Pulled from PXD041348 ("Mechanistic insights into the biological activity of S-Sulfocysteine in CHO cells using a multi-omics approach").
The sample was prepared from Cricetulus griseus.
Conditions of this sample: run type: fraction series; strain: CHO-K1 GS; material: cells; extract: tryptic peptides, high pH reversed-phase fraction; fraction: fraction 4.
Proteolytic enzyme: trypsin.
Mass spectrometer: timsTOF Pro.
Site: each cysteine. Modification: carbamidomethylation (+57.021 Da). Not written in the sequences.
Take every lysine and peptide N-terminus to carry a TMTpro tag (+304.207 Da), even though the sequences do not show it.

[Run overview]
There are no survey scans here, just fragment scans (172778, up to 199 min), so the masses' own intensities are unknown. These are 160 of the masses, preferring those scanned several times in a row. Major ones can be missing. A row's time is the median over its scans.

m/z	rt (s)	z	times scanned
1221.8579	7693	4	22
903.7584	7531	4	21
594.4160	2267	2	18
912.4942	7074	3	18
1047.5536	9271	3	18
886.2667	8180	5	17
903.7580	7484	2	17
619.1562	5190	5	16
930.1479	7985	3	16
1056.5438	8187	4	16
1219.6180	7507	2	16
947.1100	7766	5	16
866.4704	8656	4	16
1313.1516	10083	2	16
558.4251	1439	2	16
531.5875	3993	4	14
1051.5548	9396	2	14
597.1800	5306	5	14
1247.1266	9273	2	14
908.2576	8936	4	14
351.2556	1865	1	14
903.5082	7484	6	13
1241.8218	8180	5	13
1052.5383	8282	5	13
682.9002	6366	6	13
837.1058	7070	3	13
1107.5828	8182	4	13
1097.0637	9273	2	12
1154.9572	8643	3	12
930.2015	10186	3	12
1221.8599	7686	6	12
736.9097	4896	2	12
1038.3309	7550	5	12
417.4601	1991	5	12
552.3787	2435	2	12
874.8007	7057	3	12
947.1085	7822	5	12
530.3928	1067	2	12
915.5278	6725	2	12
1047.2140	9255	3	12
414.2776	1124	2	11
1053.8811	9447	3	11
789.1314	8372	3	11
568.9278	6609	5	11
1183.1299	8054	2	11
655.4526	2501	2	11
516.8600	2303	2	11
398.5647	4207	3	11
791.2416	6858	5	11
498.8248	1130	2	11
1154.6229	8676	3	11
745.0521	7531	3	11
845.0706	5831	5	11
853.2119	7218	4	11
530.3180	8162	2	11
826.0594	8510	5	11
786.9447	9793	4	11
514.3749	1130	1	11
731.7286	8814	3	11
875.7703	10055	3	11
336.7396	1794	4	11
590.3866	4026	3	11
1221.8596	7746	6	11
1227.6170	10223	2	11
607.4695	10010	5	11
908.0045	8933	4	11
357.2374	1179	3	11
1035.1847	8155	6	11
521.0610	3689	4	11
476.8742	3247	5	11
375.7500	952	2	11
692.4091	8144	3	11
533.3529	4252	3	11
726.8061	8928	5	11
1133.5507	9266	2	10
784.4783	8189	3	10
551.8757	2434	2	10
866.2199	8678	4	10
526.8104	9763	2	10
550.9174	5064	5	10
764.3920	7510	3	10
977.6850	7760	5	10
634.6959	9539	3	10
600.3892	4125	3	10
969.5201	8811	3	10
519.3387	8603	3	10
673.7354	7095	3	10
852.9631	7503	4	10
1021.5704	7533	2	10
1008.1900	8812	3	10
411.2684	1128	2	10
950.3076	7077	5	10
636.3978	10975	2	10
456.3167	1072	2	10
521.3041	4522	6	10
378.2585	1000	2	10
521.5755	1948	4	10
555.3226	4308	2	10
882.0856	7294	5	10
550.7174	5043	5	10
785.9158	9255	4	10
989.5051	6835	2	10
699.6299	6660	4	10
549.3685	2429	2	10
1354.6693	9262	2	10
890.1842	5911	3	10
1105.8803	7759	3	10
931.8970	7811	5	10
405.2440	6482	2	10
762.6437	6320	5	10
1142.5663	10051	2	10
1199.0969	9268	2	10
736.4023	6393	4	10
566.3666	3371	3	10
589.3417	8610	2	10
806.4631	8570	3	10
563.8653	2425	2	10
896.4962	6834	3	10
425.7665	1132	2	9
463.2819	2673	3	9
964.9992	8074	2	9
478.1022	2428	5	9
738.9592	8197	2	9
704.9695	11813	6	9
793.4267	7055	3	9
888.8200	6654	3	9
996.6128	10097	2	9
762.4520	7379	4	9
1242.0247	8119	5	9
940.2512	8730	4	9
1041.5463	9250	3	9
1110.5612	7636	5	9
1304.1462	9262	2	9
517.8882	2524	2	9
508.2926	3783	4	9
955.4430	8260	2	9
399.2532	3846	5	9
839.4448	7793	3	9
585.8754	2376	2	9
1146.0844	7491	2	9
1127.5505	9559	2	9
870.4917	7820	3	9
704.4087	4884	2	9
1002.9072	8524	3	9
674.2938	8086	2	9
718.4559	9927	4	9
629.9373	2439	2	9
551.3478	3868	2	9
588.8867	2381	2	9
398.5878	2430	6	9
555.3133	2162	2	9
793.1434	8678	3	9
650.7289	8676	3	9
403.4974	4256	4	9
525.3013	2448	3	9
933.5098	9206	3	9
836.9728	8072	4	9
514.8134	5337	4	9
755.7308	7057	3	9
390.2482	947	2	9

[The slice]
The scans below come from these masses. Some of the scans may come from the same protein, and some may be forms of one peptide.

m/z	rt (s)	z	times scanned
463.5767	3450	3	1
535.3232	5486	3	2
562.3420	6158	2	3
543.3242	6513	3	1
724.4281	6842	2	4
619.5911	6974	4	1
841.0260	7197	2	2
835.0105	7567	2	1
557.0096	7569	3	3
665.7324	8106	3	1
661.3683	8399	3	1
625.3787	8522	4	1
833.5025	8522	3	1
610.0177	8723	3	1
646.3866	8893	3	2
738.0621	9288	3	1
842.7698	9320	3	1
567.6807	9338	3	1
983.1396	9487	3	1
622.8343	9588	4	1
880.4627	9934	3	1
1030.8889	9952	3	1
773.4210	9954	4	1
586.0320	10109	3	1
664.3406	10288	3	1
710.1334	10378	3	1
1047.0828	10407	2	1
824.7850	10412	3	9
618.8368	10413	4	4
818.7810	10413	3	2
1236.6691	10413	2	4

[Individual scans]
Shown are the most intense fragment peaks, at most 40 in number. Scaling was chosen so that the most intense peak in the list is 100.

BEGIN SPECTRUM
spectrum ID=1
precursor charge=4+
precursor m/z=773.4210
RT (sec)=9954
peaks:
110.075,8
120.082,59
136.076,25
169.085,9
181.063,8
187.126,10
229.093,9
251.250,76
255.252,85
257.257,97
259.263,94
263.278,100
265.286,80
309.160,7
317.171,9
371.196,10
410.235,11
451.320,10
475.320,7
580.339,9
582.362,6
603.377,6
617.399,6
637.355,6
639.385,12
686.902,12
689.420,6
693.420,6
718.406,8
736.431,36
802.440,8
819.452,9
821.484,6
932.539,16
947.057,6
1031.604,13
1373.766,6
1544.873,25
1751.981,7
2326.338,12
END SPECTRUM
Annotation:
120.082 Imm-F
136.076 Imm-Y
229.093 internal GGN
451.320 y1
475.320 b2
582.362 y2
603.377 b3
639.385 y3
718.406 b4
736.431 y4
819.452 b5
932.539 b6
1031.604 b7
Peptide call: AVQDTLVQNVFLTGGNVMYPGMK
P(correct): 90%
From: Actin-related protein 5 (Actr5, A0A9J7G601)

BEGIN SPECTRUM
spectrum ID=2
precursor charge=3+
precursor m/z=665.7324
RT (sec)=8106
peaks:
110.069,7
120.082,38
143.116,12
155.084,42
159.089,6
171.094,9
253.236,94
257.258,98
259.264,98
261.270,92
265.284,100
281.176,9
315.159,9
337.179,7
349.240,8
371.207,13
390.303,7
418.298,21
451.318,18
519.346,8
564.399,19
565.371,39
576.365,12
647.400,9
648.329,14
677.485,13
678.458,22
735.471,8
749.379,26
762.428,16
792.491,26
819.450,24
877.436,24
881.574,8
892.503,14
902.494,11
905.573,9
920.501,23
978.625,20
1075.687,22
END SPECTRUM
Annotation:
120.082 Imm-F
390.303 a1
418.298 b1
451.318 y1
519.346 b2
564.399 y2
576.365 b3
647.400 b4
677.485 y3
762.428 b5
819.450 b6
881.574 y5
892.503 a7
902.494 b7-H2O
920.501 b7
978.625 y6
1075.687 y7
Peptide call: LTGADGTPPGFLLK
P(correct): 99%
From: Mitochondrial 2-oxoglutarate/malate carrier protein (Slc25a11, A0A3L7GM85)
Apparently also in the isolation window: LFIGGLNVQTSESGLR/3 at m/z 665.71, with y6 648.329, b4 735.471, y7 749.379, b5 792.491, y8 877.436, b6 905.573

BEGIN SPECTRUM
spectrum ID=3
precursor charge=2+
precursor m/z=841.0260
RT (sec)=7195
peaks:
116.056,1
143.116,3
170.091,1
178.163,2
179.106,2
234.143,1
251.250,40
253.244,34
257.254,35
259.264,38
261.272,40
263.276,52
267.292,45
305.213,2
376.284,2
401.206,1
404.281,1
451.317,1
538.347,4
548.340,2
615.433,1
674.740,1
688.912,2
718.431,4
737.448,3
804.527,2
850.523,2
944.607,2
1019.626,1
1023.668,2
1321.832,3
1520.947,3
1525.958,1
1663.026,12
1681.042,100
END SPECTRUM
Annotation:
305.213 intact tag
376.284 a1
404.281 b1
451.317 y1
538.347 y2
548.340 b3
718.431 b5
737.448 y4
850.523 y5
944.607 b7
1681.042 precursor
Peptide call: VGSLGLLAQSK
P(correct): 90%
From: Golgin subfamily A member 3 isoform X1 (Golga3, A0A9J7GW86)

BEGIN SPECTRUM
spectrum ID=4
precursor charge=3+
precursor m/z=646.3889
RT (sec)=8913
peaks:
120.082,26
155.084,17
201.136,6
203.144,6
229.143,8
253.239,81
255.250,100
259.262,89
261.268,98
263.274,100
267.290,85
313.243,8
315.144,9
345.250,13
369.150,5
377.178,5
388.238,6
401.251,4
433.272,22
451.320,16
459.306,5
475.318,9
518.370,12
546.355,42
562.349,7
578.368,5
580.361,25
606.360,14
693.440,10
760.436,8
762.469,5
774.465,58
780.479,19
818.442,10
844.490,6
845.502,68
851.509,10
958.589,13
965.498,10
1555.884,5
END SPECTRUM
Annotation:
433.272 b1
451.320 y1
546.355 b2
562.349 y2-H2O
580.361 y2
693.440 y3
762.469 y4-H2O
774.465 b4
780.479 y4
845.502 b5
851.509 y5
958.589 b6
Peptide call: QLVEALQASLEK
P(correct): 99%
From: Golgin subfamily A member 3 isoform X1 (Golga3, A0A9J7GW86)

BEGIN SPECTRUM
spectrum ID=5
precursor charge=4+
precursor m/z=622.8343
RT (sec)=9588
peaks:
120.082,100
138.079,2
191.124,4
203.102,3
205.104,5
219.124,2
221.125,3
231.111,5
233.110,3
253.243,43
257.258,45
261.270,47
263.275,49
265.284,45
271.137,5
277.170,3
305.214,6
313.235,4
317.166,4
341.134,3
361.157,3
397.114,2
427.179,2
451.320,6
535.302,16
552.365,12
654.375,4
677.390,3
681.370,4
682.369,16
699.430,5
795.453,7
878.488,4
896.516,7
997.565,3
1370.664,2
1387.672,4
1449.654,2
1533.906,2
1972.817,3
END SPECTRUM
Annotation:
120.082 Imm-F
305.214 intact tag
451.320 y1
535.302 b2
552.365 y2
654.375 a3
682.369 b3
699.430 y3
795.453 b4
878.488 b5-H2O
1387.672 b9-H2O
Peptide call: TEFLTFM[Oxidation]NTELAAFTK
P(correct): 90%
From: Protein S100 (H671_1g3381, A0A061II04)

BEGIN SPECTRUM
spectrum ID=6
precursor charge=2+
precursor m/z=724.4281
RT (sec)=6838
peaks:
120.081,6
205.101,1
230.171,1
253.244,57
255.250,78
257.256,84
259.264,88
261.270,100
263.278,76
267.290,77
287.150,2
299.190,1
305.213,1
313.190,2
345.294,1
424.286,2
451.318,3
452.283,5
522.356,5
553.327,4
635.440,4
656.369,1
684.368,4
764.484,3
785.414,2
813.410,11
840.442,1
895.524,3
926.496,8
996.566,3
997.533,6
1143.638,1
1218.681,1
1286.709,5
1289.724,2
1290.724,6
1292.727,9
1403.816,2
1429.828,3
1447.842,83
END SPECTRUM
Annotation:
120.081 Imm-F
305.213 intact tag
424.286 a1
451.318 y1
452.283 b1
522.356 y2
553.327 b2
635.440 y3
656.369 a3
684.368 b3
764.484 y4
785.414 a4
813.410 b4
895.524 y5
926.496 b5
996.566 y6
997.533 b6
1447.842 precursor
Peptide call: FTMELAK
P(correct): 90%
From: Glutamate dehydrogenase 1, mitochondrial (Glud1, A0A8C2MML4)

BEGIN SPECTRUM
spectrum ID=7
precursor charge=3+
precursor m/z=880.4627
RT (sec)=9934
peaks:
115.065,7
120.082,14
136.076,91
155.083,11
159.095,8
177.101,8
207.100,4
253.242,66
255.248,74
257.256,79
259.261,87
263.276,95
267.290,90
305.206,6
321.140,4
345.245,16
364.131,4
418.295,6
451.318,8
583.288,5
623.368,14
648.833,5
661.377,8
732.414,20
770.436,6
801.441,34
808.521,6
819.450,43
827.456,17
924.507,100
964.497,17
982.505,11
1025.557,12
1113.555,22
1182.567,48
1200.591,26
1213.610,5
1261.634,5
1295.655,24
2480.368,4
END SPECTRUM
Annotation:
120.082 Imm-F
136.076 Imm-Y
418.295 b1
451.318 y1
623.368 y3
661.377 b3
732.414 b4
770.436 y4
801.441 b5-H2O
819.450 b5
827.456 y5
924.507 y6
964.497 b6-H2O
982.505 b6
1025.557 y7
1113.555 b7
1182.567 b8-H2O
1200.591 b8
1213.610 y9
1295.655 b9-H2O
Peptide call: INEASYMSILGMTPGFGDK
P(correct): 99%
From: Glutamate dehydrogenase 1, mitochondrial (Glud1, A0A8C2MML4)

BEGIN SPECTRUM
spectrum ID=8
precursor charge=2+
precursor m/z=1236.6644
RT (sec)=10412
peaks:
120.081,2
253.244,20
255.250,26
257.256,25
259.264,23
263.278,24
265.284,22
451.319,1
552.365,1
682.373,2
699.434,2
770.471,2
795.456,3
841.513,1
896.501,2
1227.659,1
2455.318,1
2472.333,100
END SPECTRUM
Against scan 5, this peptide measures about 15.99 Da lighter. Shared peaks include that scan's b3, b4, y1, y2 and y3.
Annotation:
120.081 Imm-F
451.319 y1
552.365 y2
682.373 b3
699.434 y3
770.471 y4
795.456 b4
841.513 y5
896.501 b5
1227.659 precursor-H2O++
2472.333 precursor
Peptide call: TEFLTFMNTELAAFTK
P(correct): 90%
From: Protein S100 (H671_1g3381, A0A061II04)

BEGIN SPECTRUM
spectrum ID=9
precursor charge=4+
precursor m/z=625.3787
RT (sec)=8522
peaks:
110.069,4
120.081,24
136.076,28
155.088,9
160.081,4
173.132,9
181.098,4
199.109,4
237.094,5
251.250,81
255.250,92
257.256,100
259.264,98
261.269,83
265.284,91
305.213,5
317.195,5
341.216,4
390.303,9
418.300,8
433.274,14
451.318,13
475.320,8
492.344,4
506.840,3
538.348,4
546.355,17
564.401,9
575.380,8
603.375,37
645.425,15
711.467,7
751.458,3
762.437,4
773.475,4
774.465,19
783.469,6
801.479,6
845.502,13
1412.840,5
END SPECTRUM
Relative to scan 4, this peptide measures about 561.34 Da heavier. Shared peaks include that scan's b1, b2, b4, b5 and y1. Moved by the same mass: that scan's y5 to 1412.840 (y7 here).
Annotation:
305.213 intact tag
433.274 b1
451.318 y1
506.840 y3++
546.355 b2
645.425 b3
774.465 b4
845.502 b5
1412.840 y7
Peptide call: QLVEALQASLEKEK
P(correct): 90%
From: Golgin subfamily A member 3 isoform X1 (Golga3, A0A9J7GW86)

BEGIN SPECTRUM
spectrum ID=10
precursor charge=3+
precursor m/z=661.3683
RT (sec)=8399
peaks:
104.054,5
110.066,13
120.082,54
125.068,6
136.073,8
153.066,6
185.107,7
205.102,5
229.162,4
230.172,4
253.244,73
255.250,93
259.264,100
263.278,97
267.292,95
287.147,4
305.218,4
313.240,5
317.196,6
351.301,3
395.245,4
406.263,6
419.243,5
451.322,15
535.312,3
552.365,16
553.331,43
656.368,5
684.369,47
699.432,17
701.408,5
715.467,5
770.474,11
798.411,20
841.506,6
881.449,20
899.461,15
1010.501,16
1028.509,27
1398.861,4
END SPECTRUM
Relative to scan 8, the neutral mass is about 490.23 Da lighter. The peaks in common include scan 8's y1, y2, y3, y4 and y5. Moved by the same mass: scan 8's b5 to 406.263 (b1 here).
Annotation:
104.054 Imm-M
120.082 Imm-F
406.263 b1
451.322 y1
535.312 b2-H2O
552.365 y2
553.331 b2
656.368 a3
684.369 b3
699.432 y3
770.474 y4
798.411 b4
841.506 y5
881.449 b5-H2O
899.461 b5
1010.501 b6-H2O
1028.509 b6
Peptide call: TFMNTELAAFTK
P(correct): 99%
From: Protein S100 (H671_1g3381, A0A061II04)

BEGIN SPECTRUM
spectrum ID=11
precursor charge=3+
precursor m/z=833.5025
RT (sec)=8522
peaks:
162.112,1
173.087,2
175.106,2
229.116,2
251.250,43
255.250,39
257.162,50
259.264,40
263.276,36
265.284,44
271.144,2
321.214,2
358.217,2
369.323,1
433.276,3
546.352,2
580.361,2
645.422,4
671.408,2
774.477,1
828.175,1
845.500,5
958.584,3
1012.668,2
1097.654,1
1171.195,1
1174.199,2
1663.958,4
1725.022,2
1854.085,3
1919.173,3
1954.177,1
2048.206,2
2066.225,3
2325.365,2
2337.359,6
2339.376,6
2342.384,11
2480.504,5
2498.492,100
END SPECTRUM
Same neutral mass as scan 9, in a different charge state and at about the same time. Shared peaks include scan 9's b1, b2, b3, b4 and b5.
Annotation:
433.276 b1
546.352 b2
580.361 y2
645.422 b3
671.408 y6++
774.477 b4
845.500 b5
958.584 b6
1012.668 y3
1725.022 y10
1854.085 y11
1919.173 b12
2048.206 b13
2066.225 y13
2498.492 precursor
Peptide call: QLVEALQASLEKEK
P(correct): 90%
From: Golgin subfamily A member 3 isoform X1 (Golga3, A0A9J7GW86)

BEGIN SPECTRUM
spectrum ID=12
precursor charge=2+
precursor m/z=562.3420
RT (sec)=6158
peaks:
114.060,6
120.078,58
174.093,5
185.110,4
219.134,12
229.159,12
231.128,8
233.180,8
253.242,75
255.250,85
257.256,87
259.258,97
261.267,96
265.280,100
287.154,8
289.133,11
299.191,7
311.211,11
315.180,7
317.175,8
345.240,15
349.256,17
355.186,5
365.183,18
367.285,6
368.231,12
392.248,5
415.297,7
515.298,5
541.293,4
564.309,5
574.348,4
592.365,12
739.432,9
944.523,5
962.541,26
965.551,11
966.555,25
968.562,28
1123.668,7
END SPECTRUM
Annotation:
120.078 Imm-F
368.231 y3-NH3
392.248 b1
515.298 y4-NH3
574.348 b3-H2O
592.365 b3
739.432 b4
Peptide call: SLSFPIR
P(correct): 85%
Alternative assignments: something unlisted [15%]
From: Glutamate dehydrogenase 1, mitochondrial (Glud1, A0A8C2MML4)

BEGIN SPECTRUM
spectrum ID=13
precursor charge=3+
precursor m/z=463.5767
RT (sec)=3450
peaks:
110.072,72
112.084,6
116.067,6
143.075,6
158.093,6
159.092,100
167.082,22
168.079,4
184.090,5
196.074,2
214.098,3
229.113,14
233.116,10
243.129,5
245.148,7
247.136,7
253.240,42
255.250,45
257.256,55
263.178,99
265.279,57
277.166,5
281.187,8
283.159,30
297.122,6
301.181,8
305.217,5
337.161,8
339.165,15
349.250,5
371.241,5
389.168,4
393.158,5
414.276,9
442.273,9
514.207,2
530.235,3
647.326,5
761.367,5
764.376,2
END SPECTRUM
Annotation:
110.072 Imm-H
158.093 y1-NH3
159.092 Imm-W
305.217 intact tag
414.276 a1
442.273 b1
647.326 y5
761.367 y6
Peptide call: HWNVQMNR
P(correct): 90%
From: IRF4-binding protein (Def6, A0A9J7KDS9)

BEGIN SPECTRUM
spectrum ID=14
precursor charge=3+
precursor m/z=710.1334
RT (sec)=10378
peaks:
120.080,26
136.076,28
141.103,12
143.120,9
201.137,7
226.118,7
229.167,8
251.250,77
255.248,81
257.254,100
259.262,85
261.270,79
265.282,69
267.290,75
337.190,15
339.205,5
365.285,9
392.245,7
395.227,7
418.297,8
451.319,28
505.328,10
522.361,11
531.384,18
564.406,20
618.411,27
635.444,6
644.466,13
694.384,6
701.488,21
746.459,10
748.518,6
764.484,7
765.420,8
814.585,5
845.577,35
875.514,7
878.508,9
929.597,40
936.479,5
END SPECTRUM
Annotation:
418.297 b1
451.319 y1
531.384 b2
564.406 y2
644.466 b3
701.488 b4
748.518 y4
845.577 y5
929.597 b6
Peptide call: LLLGIDILQPAIIK
P(correct): 99%
From: Fanconi anemia group D2 protein isoform X1 (Fancd2, A0A9J7GFM5)

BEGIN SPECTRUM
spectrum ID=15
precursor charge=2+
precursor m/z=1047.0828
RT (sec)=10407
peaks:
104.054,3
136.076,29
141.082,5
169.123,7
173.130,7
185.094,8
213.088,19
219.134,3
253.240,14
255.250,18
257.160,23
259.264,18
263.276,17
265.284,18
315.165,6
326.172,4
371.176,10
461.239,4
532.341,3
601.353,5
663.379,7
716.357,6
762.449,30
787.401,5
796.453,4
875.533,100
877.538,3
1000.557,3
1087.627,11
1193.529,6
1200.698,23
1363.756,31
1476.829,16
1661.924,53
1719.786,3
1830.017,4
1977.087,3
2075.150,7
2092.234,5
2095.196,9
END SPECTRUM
Annotation:
104.054 Imm-M
136.076 Imm-Y
213.088 internal PD
219.134 y2
315.165 internal GGVT
326.172 internal IPD
532.341 b2
663.379 b3
716.357 internal PDLYLN
762.449 b4
875.533 b5
1200.698 b8
1363.756 b9
1661.924 b12
Peptide call: NIMVIPDLYLNAGGVTV
P(correct): 99%
From: Glutamate dehydrogenase 1, mitochondrial (Glud1, A0A8C2MML4)

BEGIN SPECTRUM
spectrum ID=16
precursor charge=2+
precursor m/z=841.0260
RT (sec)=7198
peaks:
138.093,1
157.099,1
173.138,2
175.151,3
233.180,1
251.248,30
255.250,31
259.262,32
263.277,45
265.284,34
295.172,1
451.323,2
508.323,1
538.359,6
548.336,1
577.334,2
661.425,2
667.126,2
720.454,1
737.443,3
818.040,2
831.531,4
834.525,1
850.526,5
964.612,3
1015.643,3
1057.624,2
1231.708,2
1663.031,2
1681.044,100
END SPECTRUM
The same precursor as scan 3 and at about the same time. Recurring here: that scan's b3, y1, y2, y4 and y5.
Annotation:
451.323 y1
538.359 y2
548.336 b3
661.425 b4
737.443 y4
831.531 b6
850.526 y5
1015.643 b8
1681.044 precursor
Peptide call: VGSLGLLAQSK
P(correct): 90%
From: Golgin subfamily A member 3 isoform X1 (Golga3, A0A9J7GW86)

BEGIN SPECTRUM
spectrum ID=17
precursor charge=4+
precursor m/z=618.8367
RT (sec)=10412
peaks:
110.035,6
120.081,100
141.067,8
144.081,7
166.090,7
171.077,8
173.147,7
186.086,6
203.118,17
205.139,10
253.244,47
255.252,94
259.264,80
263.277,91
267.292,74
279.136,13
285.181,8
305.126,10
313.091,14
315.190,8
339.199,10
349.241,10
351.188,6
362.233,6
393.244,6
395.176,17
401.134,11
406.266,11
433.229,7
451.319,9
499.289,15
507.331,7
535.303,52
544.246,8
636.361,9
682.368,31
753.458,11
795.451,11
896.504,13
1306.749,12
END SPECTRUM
Same neutral mass as scan 8, at another charge and at about the same time. Recurring here: scan 8's b3, b4, b5 and y1.
Annotation:
120.081 Imm-F
406.266 b1
451.319 y1
535.303 b2
682.368 b3
753.458 y4-NH3
795.451 b4
896.504 b5
Peptide call: TEFLTFMNTELAAFTK
P(correct): 90%
From: Protein S100 (H671_1g3381, A0A061II04)

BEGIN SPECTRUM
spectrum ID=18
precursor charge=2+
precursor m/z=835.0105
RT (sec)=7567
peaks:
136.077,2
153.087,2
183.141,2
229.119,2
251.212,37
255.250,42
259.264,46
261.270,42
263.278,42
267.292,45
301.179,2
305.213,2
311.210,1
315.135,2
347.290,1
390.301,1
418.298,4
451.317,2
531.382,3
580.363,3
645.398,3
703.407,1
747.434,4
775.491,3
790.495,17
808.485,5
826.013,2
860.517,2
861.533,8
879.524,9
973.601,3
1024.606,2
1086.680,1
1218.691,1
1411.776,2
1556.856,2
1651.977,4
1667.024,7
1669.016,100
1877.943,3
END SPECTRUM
Annotation:
136.077 Imm-Y
305.213 intact tag
390.301 a1
418.298 b1
451.317 y1
531.382 b2
580.363 y2
790.495 y4
808.485 b4
826.013 precursor-H2O++
861.533 y5
879.524 b5
1024.606 y6
1218.691 b8
1669.016 precursor
Peptide call: LLNYAPLEK
P(correct): 90%
From: DNA-directed RNA polymerases I, II, and III subunit RPABC5 (I79_017983, G3I3H5)

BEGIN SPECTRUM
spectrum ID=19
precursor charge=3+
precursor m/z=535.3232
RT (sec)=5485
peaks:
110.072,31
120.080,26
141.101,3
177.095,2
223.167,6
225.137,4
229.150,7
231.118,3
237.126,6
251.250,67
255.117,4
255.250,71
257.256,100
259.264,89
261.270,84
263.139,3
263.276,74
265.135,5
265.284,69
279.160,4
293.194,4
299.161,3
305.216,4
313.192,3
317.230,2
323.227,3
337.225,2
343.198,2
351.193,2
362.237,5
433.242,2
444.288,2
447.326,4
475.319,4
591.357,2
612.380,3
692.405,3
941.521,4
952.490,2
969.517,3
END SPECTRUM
Annotation:
120.080 Imm-F
305.216 intact tag
591.357 b2-NH3
692.405 b3-NH3
941.521 a5
952.490 b5-NH3
969.517 b5
Peptide call: RFTMELAK
P(correct): 30%
Alternative assignments: something unlisted [70%]
From: Glutamate dehydrogenase 1, mitochondrial (Glud1, A0A8C2MML4), if the peptide is right

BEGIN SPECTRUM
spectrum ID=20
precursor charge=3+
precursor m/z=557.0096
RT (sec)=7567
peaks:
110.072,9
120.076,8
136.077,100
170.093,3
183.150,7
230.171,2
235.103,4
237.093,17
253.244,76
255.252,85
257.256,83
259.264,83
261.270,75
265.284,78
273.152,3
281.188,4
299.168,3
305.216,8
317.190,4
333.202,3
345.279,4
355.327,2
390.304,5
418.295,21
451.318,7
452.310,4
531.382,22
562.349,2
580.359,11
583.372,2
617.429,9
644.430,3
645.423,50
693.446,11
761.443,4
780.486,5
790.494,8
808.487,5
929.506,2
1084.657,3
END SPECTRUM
Same neutral mass as scan 18, at another charge and at about the same time. The peaks in common include scan 18's b1, b2, b4, y1, y2 and y4.
Annotation:
136.077 Imm-Y
390.304 a1
418.295 b1
451.318 y1
531.382 b2
562.349 y2-H2O
580.359 y2
617.429 a3
645.423 b3
693.446 y3
780.486 a4
790.494 y4
808.487 b4
Peptide call: LLNYAPLEK
P(correct): 99%
From: DNA-directed RNA polymerases I, II, and III subunit RPABC5 (I79_017983, G3I3H5)

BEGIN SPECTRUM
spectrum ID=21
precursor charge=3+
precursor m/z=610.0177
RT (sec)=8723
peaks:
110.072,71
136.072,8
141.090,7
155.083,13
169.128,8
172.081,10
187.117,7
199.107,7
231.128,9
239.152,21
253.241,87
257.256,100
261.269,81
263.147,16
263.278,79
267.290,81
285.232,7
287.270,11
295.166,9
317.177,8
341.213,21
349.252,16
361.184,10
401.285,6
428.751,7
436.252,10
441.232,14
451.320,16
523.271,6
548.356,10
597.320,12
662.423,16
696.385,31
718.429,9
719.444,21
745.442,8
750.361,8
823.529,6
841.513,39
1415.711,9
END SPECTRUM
Annotation:
110.072 Imm-H
401.285 y3
428.751 b5++
436.252 b1
662.423 b3
719.444 b4
841.513 y7
Peptide call: MLLGHMPTIELLR
P(correct): 99%
From: PCI domain-containing protein 2 (I79_011072, G3HK55)

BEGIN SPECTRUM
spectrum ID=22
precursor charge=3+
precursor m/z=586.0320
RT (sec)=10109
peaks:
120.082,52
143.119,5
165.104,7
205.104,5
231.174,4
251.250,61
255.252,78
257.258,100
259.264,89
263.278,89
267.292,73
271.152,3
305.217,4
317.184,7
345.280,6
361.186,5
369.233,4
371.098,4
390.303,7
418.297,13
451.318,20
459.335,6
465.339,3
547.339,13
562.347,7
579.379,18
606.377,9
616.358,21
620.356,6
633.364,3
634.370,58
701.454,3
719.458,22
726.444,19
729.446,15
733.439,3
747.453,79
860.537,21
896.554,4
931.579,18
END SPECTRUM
Annotation:
120.082 Imm-F
390.303 a1
418.297 b1
451.318 y1
547.339 b2
562.347 y2-NH3
579.379 y2
606.377 a3
616.358 b3-H2O
634.370 b3
719.458 a4
726.444 y3
729.446 b4-H2O
747.453 b4
860.537 b5
896.554 y5
931.579 b6
Peptide call: IESLIAVFQK
P(correct): 99%
From: Protein S100 (H671_1g3381, A0A061II04)

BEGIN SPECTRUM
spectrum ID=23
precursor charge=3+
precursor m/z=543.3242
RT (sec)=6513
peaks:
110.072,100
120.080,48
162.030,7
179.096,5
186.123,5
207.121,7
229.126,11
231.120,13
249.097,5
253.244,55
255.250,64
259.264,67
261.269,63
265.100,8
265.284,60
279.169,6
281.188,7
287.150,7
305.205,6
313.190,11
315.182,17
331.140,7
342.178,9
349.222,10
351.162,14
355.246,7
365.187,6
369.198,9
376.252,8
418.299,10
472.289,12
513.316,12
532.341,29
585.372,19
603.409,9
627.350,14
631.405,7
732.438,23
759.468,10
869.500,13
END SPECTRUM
Annotation:
110.072 Imm-H
120.080 Imm-F
342.178 y3-NH3
418.299 b1
472.289 y4
532.341 b2
585.372 y5
603.409 a3
631.405 b3
732.438 y6
759.468 b4
869.500 y7
Peptide call: LNVQHFILPSR
P(correct): 99%
From: Fanconi anemia group D2 protein isoform X1 (Fancd2, A0A9J7GFM5)

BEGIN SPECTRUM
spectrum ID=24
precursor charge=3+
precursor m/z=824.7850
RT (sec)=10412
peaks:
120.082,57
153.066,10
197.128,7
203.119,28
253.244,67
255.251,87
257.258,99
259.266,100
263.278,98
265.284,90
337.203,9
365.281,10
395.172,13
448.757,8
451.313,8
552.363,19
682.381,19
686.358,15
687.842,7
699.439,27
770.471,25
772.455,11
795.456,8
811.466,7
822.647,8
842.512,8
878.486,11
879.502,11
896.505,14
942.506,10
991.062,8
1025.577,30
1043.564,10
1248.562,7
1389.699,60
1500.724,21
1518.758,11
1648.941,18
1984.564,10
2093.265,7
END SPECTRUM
Same neutral mass as scan 17, in a different charge state and at about the same time. Shared peaks include that scan's b3, b4, b5 and y1.
Annotation:
120.082 Imm-F
451.313 y1
552.363 y2
682.381 b3
699.439 y3
770.471 y4
795.456 b4
878.486 b5-H2O
896.505 b5
1025.577 b6-H2O
1043.564 b6
1389.699 b9
1500.724 b10-H2O
1518.758 b10
Peptide call: TEFLTFMNTELAAFTK
P(correct): 99%
From: Protein S100 (H671_1g3381, A0A061II04)

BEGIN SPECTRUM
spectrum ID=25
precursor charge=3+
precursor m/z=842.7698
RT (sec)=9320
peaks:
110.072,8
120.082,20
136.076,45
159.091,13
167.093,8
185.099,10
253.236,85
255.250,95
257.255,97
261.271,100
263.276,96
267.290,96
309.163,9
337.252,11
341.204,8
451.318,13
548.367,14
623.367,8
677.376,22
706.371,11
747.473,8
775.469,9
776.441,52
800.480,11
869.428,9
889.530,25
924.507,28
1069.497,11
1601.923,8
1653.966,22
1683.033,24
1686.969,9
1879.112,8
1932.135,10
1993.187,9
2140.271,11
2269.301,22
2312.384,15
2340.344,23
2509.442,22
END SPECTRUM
Against scan 7, this peptide measures about 113.08 Da lighter. Recurring here: scan 7's y1, y3 and y6. Shifted by that mass: scan 7's b5 to 706.371 (b4 here), b6 to 869.428 (b5 here).
Annotation:
120.082 Imm-F
136.076 Imm-Y
451.318 y1
623.367 y3
706.371 b4
869.428 b5
924.507 y6
1069.497 b7-H2O
Peptide call: NEASYMSILGMTPGFGDK
P(correct): 70%
Alternative assignments: something unlisted [30%]
From: Glutamate dehydrogenase 1, mitochondrial (Glud1, A0A8C2MML4), if the peptide is right

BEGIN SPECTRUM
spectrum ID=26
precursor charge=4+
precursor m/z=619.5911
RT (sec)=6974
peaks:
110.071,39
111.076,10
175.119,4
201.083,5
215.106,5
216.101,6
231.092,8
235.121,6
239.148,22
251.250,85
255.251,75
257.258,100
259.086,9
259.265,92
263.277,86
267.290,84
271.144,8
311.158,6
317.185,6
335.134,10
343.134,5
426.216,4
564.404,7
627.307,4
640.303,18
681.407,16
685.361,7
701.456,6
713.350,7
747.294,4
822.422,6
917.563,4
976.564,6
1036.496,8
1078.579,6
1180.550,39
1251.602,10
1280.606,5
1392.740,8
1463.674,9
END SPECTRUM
Annotation:
110.071 Imm-H
111.076 Imm-H M+1
564.404 y2
640.303 b8++
685.361 a3
701.456 y3
713.350 b3
1180.550 b7
Peptide call: TCFHSQDVLVPWHLK
P(correct): 90%
From: tRNA (carboxymethyluridine(34)-5-O)-methyltransferase ALKBH8 (Alkbh8, A0A8C2LV32)

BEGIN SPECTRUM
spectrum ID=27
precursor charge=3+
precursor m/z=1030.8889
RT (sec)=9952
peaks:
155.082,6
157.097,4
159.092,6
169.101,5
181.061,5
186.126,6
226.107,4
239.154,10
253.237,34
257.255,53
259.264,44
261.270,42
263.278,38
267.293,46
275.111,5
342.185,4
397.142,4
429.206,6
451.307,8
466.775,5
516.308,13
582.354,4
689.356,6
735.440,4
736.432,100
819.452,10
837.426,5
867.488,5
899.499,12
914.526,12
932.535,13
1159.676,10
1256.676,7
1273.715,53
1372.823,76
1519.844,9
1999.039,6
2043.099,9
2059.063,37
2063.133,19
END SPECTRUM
Same neutral mass as scan 1, in a different charge state and at about the same time. Recurring here: scan 1's b5, b6, y2 and y4.
Annotation:
582.354 y2
736.432 y4
819.452 b5
899.499 y5
914.526 b6-H2O
932.535 b6
1159.676 b8
1256.676 b9-NH3
1273.715 b9
1519.844 b11
2043.099 b17-H2O
Peptide call: AVQDTLVQNVFLTGGNVMYPGMK
P(correct): 90%
From: Actin-related protein 5 (Actr5, A0A9J7G601)

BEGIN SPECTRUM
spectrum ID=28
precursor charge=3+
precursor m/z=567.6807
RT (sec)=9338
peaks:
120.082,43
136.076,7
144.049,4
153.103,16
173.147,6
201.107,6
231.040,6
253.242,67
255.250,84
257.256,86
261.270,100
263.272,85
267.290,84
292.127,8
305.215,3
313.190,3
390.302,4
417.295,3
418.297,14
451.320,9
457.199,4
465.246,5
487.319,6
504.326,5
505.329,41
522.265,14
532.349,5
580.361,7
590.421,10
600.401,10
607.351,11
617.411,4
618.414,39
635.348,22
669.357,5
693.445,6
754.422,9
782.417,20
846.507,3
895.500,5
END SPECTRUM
Annotation:
120.082 Imm-F
305.215 intact tag
451.320 y1
465.246 b1
522.265 b2
580.361 y2
607.351 a3
635.348 b3
693.445 y3
754.422 a4
782.417 b4
895.500 b5
Peptide call: CGIFLILEK
P(correct): 99%
From: PCI domain-containing protein 2 (I79_011072, G3HK55)

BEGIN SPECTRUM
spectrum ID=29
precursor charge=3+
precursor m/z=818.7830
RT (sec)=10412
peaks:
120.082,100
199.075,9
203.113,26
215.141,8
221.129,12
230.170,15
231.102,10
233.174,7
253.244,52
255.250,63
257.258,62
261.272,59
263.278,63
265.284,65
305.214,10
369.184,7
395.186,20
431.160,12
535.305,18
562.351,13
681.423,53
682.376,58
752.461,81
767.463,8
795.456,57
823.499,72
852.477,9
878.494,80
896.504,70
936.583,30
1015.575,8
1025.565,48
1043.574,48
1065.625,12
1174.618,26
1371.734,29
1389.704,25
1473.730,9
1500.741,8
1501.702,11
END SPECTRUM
Against scan 8, this peptide measures about 17.99 Da lighter. Recurring here: scan 8's b3, b4 and b5.
Annotation:
120.082 Imm-F
215.141 internal LT
305.214 intact tag
535.305 b2
681.423 y3
682.376 b3
752.461 y4
767.463 a4
795.456 b4
823.499 y5
878.494 b5-H2O
896.504 b5
936.583 y6
1015.575 a6
1025.565 b6-H2O
1043.574 b6
1065.625 y7
1174.618 b7
1389.704 b9
1500.741 b10-H2O
Peptide call: TEFLTFMNTELAAFT[Dehydrated]K
P(correct): 90%
From: Protein S100 (H671_1g3381, A0A061II04)

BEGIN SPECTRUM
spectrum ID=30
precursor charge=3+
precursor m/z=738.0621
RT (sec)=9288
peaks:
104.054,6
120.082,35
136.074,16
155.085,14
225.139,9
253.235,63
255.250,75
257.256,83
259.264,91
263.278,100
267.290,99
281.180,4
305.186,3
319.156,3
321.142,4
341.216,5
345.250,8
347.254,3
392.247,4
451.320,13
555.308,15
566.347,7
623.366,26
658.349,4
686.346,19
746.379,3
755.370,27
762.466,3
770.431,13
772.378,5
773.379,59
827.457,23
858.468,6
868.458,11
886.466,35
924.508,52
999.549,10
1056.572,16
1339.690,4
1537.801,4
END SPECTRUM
Against scan 7, this peptide measures about 427.20 Da lighter. Shared peaks include that scan's y1, y3, y4, y5 and y6. Moved by the same mass: scan 7's b5 to 392.247 (b1 here), b6 to 555.308 (b2 here), b7 to 686.346 (b3 here), b8 to 773.379 (b4 here).
Annotation:
104.054 Imm-M
120.082 Imm-F
136.074 Imm-Y
392.247 b1
451.320 y1
555.308 b2
566.347 y2
623.366 y3
658.349 a3
686.346 b3
755.370 b4-H2O
770.431 y4
773.379 b4
827.457 y5
858.468 a5
868.458 b5-H2O
886.466 b5
924.508 y6
999.549 b6
1056.572 b7
Peptide call: SYMSILGMTPGFGDK
P(correct): 99%
From: Glutamate dehydrogenase 1, mitochondrial (Glud1, A0A8C2MML4)

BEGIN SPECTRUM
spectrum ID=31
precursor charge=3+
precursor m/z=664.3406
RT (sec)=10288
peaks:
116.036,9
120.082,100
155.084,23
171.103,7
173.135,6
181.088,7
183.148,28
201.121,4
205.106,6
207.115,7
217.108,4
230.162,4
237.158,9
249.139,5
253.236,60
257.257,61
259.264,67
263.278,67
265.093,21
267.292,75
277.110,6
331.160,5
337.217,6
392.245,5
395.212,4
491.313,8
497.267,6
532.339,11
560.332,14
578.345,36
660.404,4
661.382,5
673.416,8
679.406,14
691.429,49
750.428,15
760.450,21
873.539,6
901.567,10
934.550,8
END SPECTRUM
Annotation: no ion series assigned
Peptide call: none found

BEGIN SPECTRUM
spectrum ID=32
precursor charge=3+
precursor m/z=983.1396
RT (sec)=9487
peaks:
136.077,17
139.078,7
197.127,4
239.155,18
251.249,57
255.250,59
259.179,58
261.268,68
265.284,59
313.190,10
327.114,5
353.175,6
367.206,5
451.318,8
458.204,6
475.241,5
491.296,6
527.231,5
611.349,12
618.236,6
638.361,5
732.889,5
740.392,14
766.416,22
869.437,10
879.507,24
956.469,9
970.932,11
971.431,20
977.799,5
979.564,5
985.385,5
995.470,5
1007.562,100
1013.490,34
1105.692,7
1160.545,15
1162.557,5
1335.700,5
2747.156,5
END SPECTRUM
Annotation:
136.077 Imm-Y
451.318 y1
458.204 internal PSCL
491.296 b1
611.349 y2
618.236 internal PSCLC
638.361 b2
740.392 y3
766.416 b3
869.437 y4
879.507 b4
956.469 y5
970.932 y13++
971.431 y13++ M+1
979.564 a5
995.470 y6-H2O
1007.562 b5
1013.490 y6
1160.545 y7
Peptide call: WFQLQPSCLCYFGSEECK
P(correct): 99%
From: IRF4-binding protein (Def6, A0A9J7KDS9)

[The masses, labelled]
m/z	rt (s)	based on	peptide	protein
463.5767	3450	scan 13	HWNVQMNR	Def6
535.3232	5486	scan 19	RFTMELAK (only a guess)	Glud1, if the peptide is right
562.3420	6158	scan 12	SLSFPIR	Glud1
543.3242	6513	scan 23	LNVQHFILPSR	Fancd2
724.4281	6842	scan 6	FTMELAK	Glud1
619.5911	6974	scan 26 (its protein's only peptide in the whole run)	TCFHSQDVLVPWHLK	Alkbh8 (rests on one peptide)
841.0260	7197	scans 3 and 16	VGSLGLLAQSK	Golga3
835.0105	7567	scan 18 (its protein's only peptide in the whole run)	LLNYAPLEK	DNA-directed RNA polymerases I, II, and III subunit RPABC5 (G3I3H5) (rests on one peptide)
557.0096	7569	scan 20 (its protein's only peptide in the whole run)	LLNYAPLEK	DNA-directed RNA polymerases I, II, and III subunit RPABC5 (G3I3H5) (rests on one peptide)
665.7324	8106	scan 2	LTGADGTPPGFLLK	Slc25a11
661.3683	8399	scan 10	TFMNTELAAFTK	Protein S100 (A0A061II04)
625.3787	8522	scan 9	QLVEALQASLEKEK	Golga3
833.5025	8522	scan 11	QLVEALQASLEKEK	Golga3
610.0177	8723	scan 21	MLLGHMPTIELLR	PCI domain-containing protein 2 (G3HK55)
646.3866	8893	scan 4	QLVEALQASLEK	Golga3
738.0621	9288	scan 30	SYMSILGMTPGFGDK	Glud1
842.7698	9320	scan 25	NEASYMSILGMTPGFGDK (uncertain)	Glud1, if the peptide is right
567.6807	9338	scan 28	CGIFLILEK	PCI domain-containing protein 2 (G3HK55)
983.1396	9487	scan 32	WFQLQPSCLCYFGSEECK	Def6
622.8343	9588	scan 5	TEFLTFM[Oxidation]NTELAAFTK	Protein S100 (A0A061II04)
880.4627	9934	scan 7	INEASYMSILGMTPGFGDK	Glud1
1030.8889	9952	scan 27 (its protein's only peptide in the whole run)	AVQDTLVQNVFLTGGNVMYPGMK	Actr5 (rests on one peptide)
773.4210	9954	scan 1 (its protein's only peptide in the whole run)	AVQDTLVQNVFLTGGNVMYPGMK	Actr5 (rests on one peptide)
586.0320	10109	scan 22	IESLIAVFQK	Protein S100 (A0A061II04)
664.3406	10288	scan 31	unassigned	-
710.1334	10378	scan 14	LLLGIDILQPAIIK	Fancd2
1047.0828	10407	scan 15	NIMVIPDLYLNAGGVTV	Glud1
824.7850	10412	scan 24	TEFLTFMNTELAAFTK	Protein S100 (A0A061II04)
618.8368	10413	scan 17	TEFLTFMNTELAAFTK	Protein S100 (A0A061II04)
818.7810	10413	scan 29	TEFLTFMNTELAAFT[Dehydrated]K	Protein S100 (A0A061II04)
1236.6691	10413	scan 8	TEFLTFMNTELAAFTK	Protein S100 (A0A061II04)

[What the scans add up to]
- Scans 3, 4, 9, 11 and 16: 3 peptides of Golgin subfamily A member 3 isoform X1 (Golga3, A0A9J7GW86). These scans cover residues 237-247 and 1182-1195 of its 1501 residues.
- Scans 5, 8, 10, 17, 22, 24 and 29: 3 peptides of Protein S100 (H671_1g3381, A0A061II04). These scans cover residues 11-20 and 34-49 of its 106 residues.
- Scans 6, 7, 12, 15 and 30: 5 peptides of Glutamate dehydrogenase 1, mitochondrial (Glud1, A0A8C2MML4). These scans cover residues 117-123, 205-211, 284-302 and 421-437 of its 558 residues. Scans 19 and 25 may belong here too.
- Scans 13 and 32: 2 peptides of IRF4-binding protein (Def6, A0A9J7KDS9). These scans cover residues 241-258 and 546-553 of its 634 residues.
- Scans 14 and 23: 2 peptides of Fanconi anemia group D2 protein isoform X1 (Fancd2, A0A9J7GFM5). These scans cover residues 138-151 and 305-315 of its 1470 residues.
- Scans 21 and 28: 2 peptides of PCI domain-containing protein 2 (I79_011072, G3HK55). These scans cover residues 520-532 and 568-576 of its 661 residues.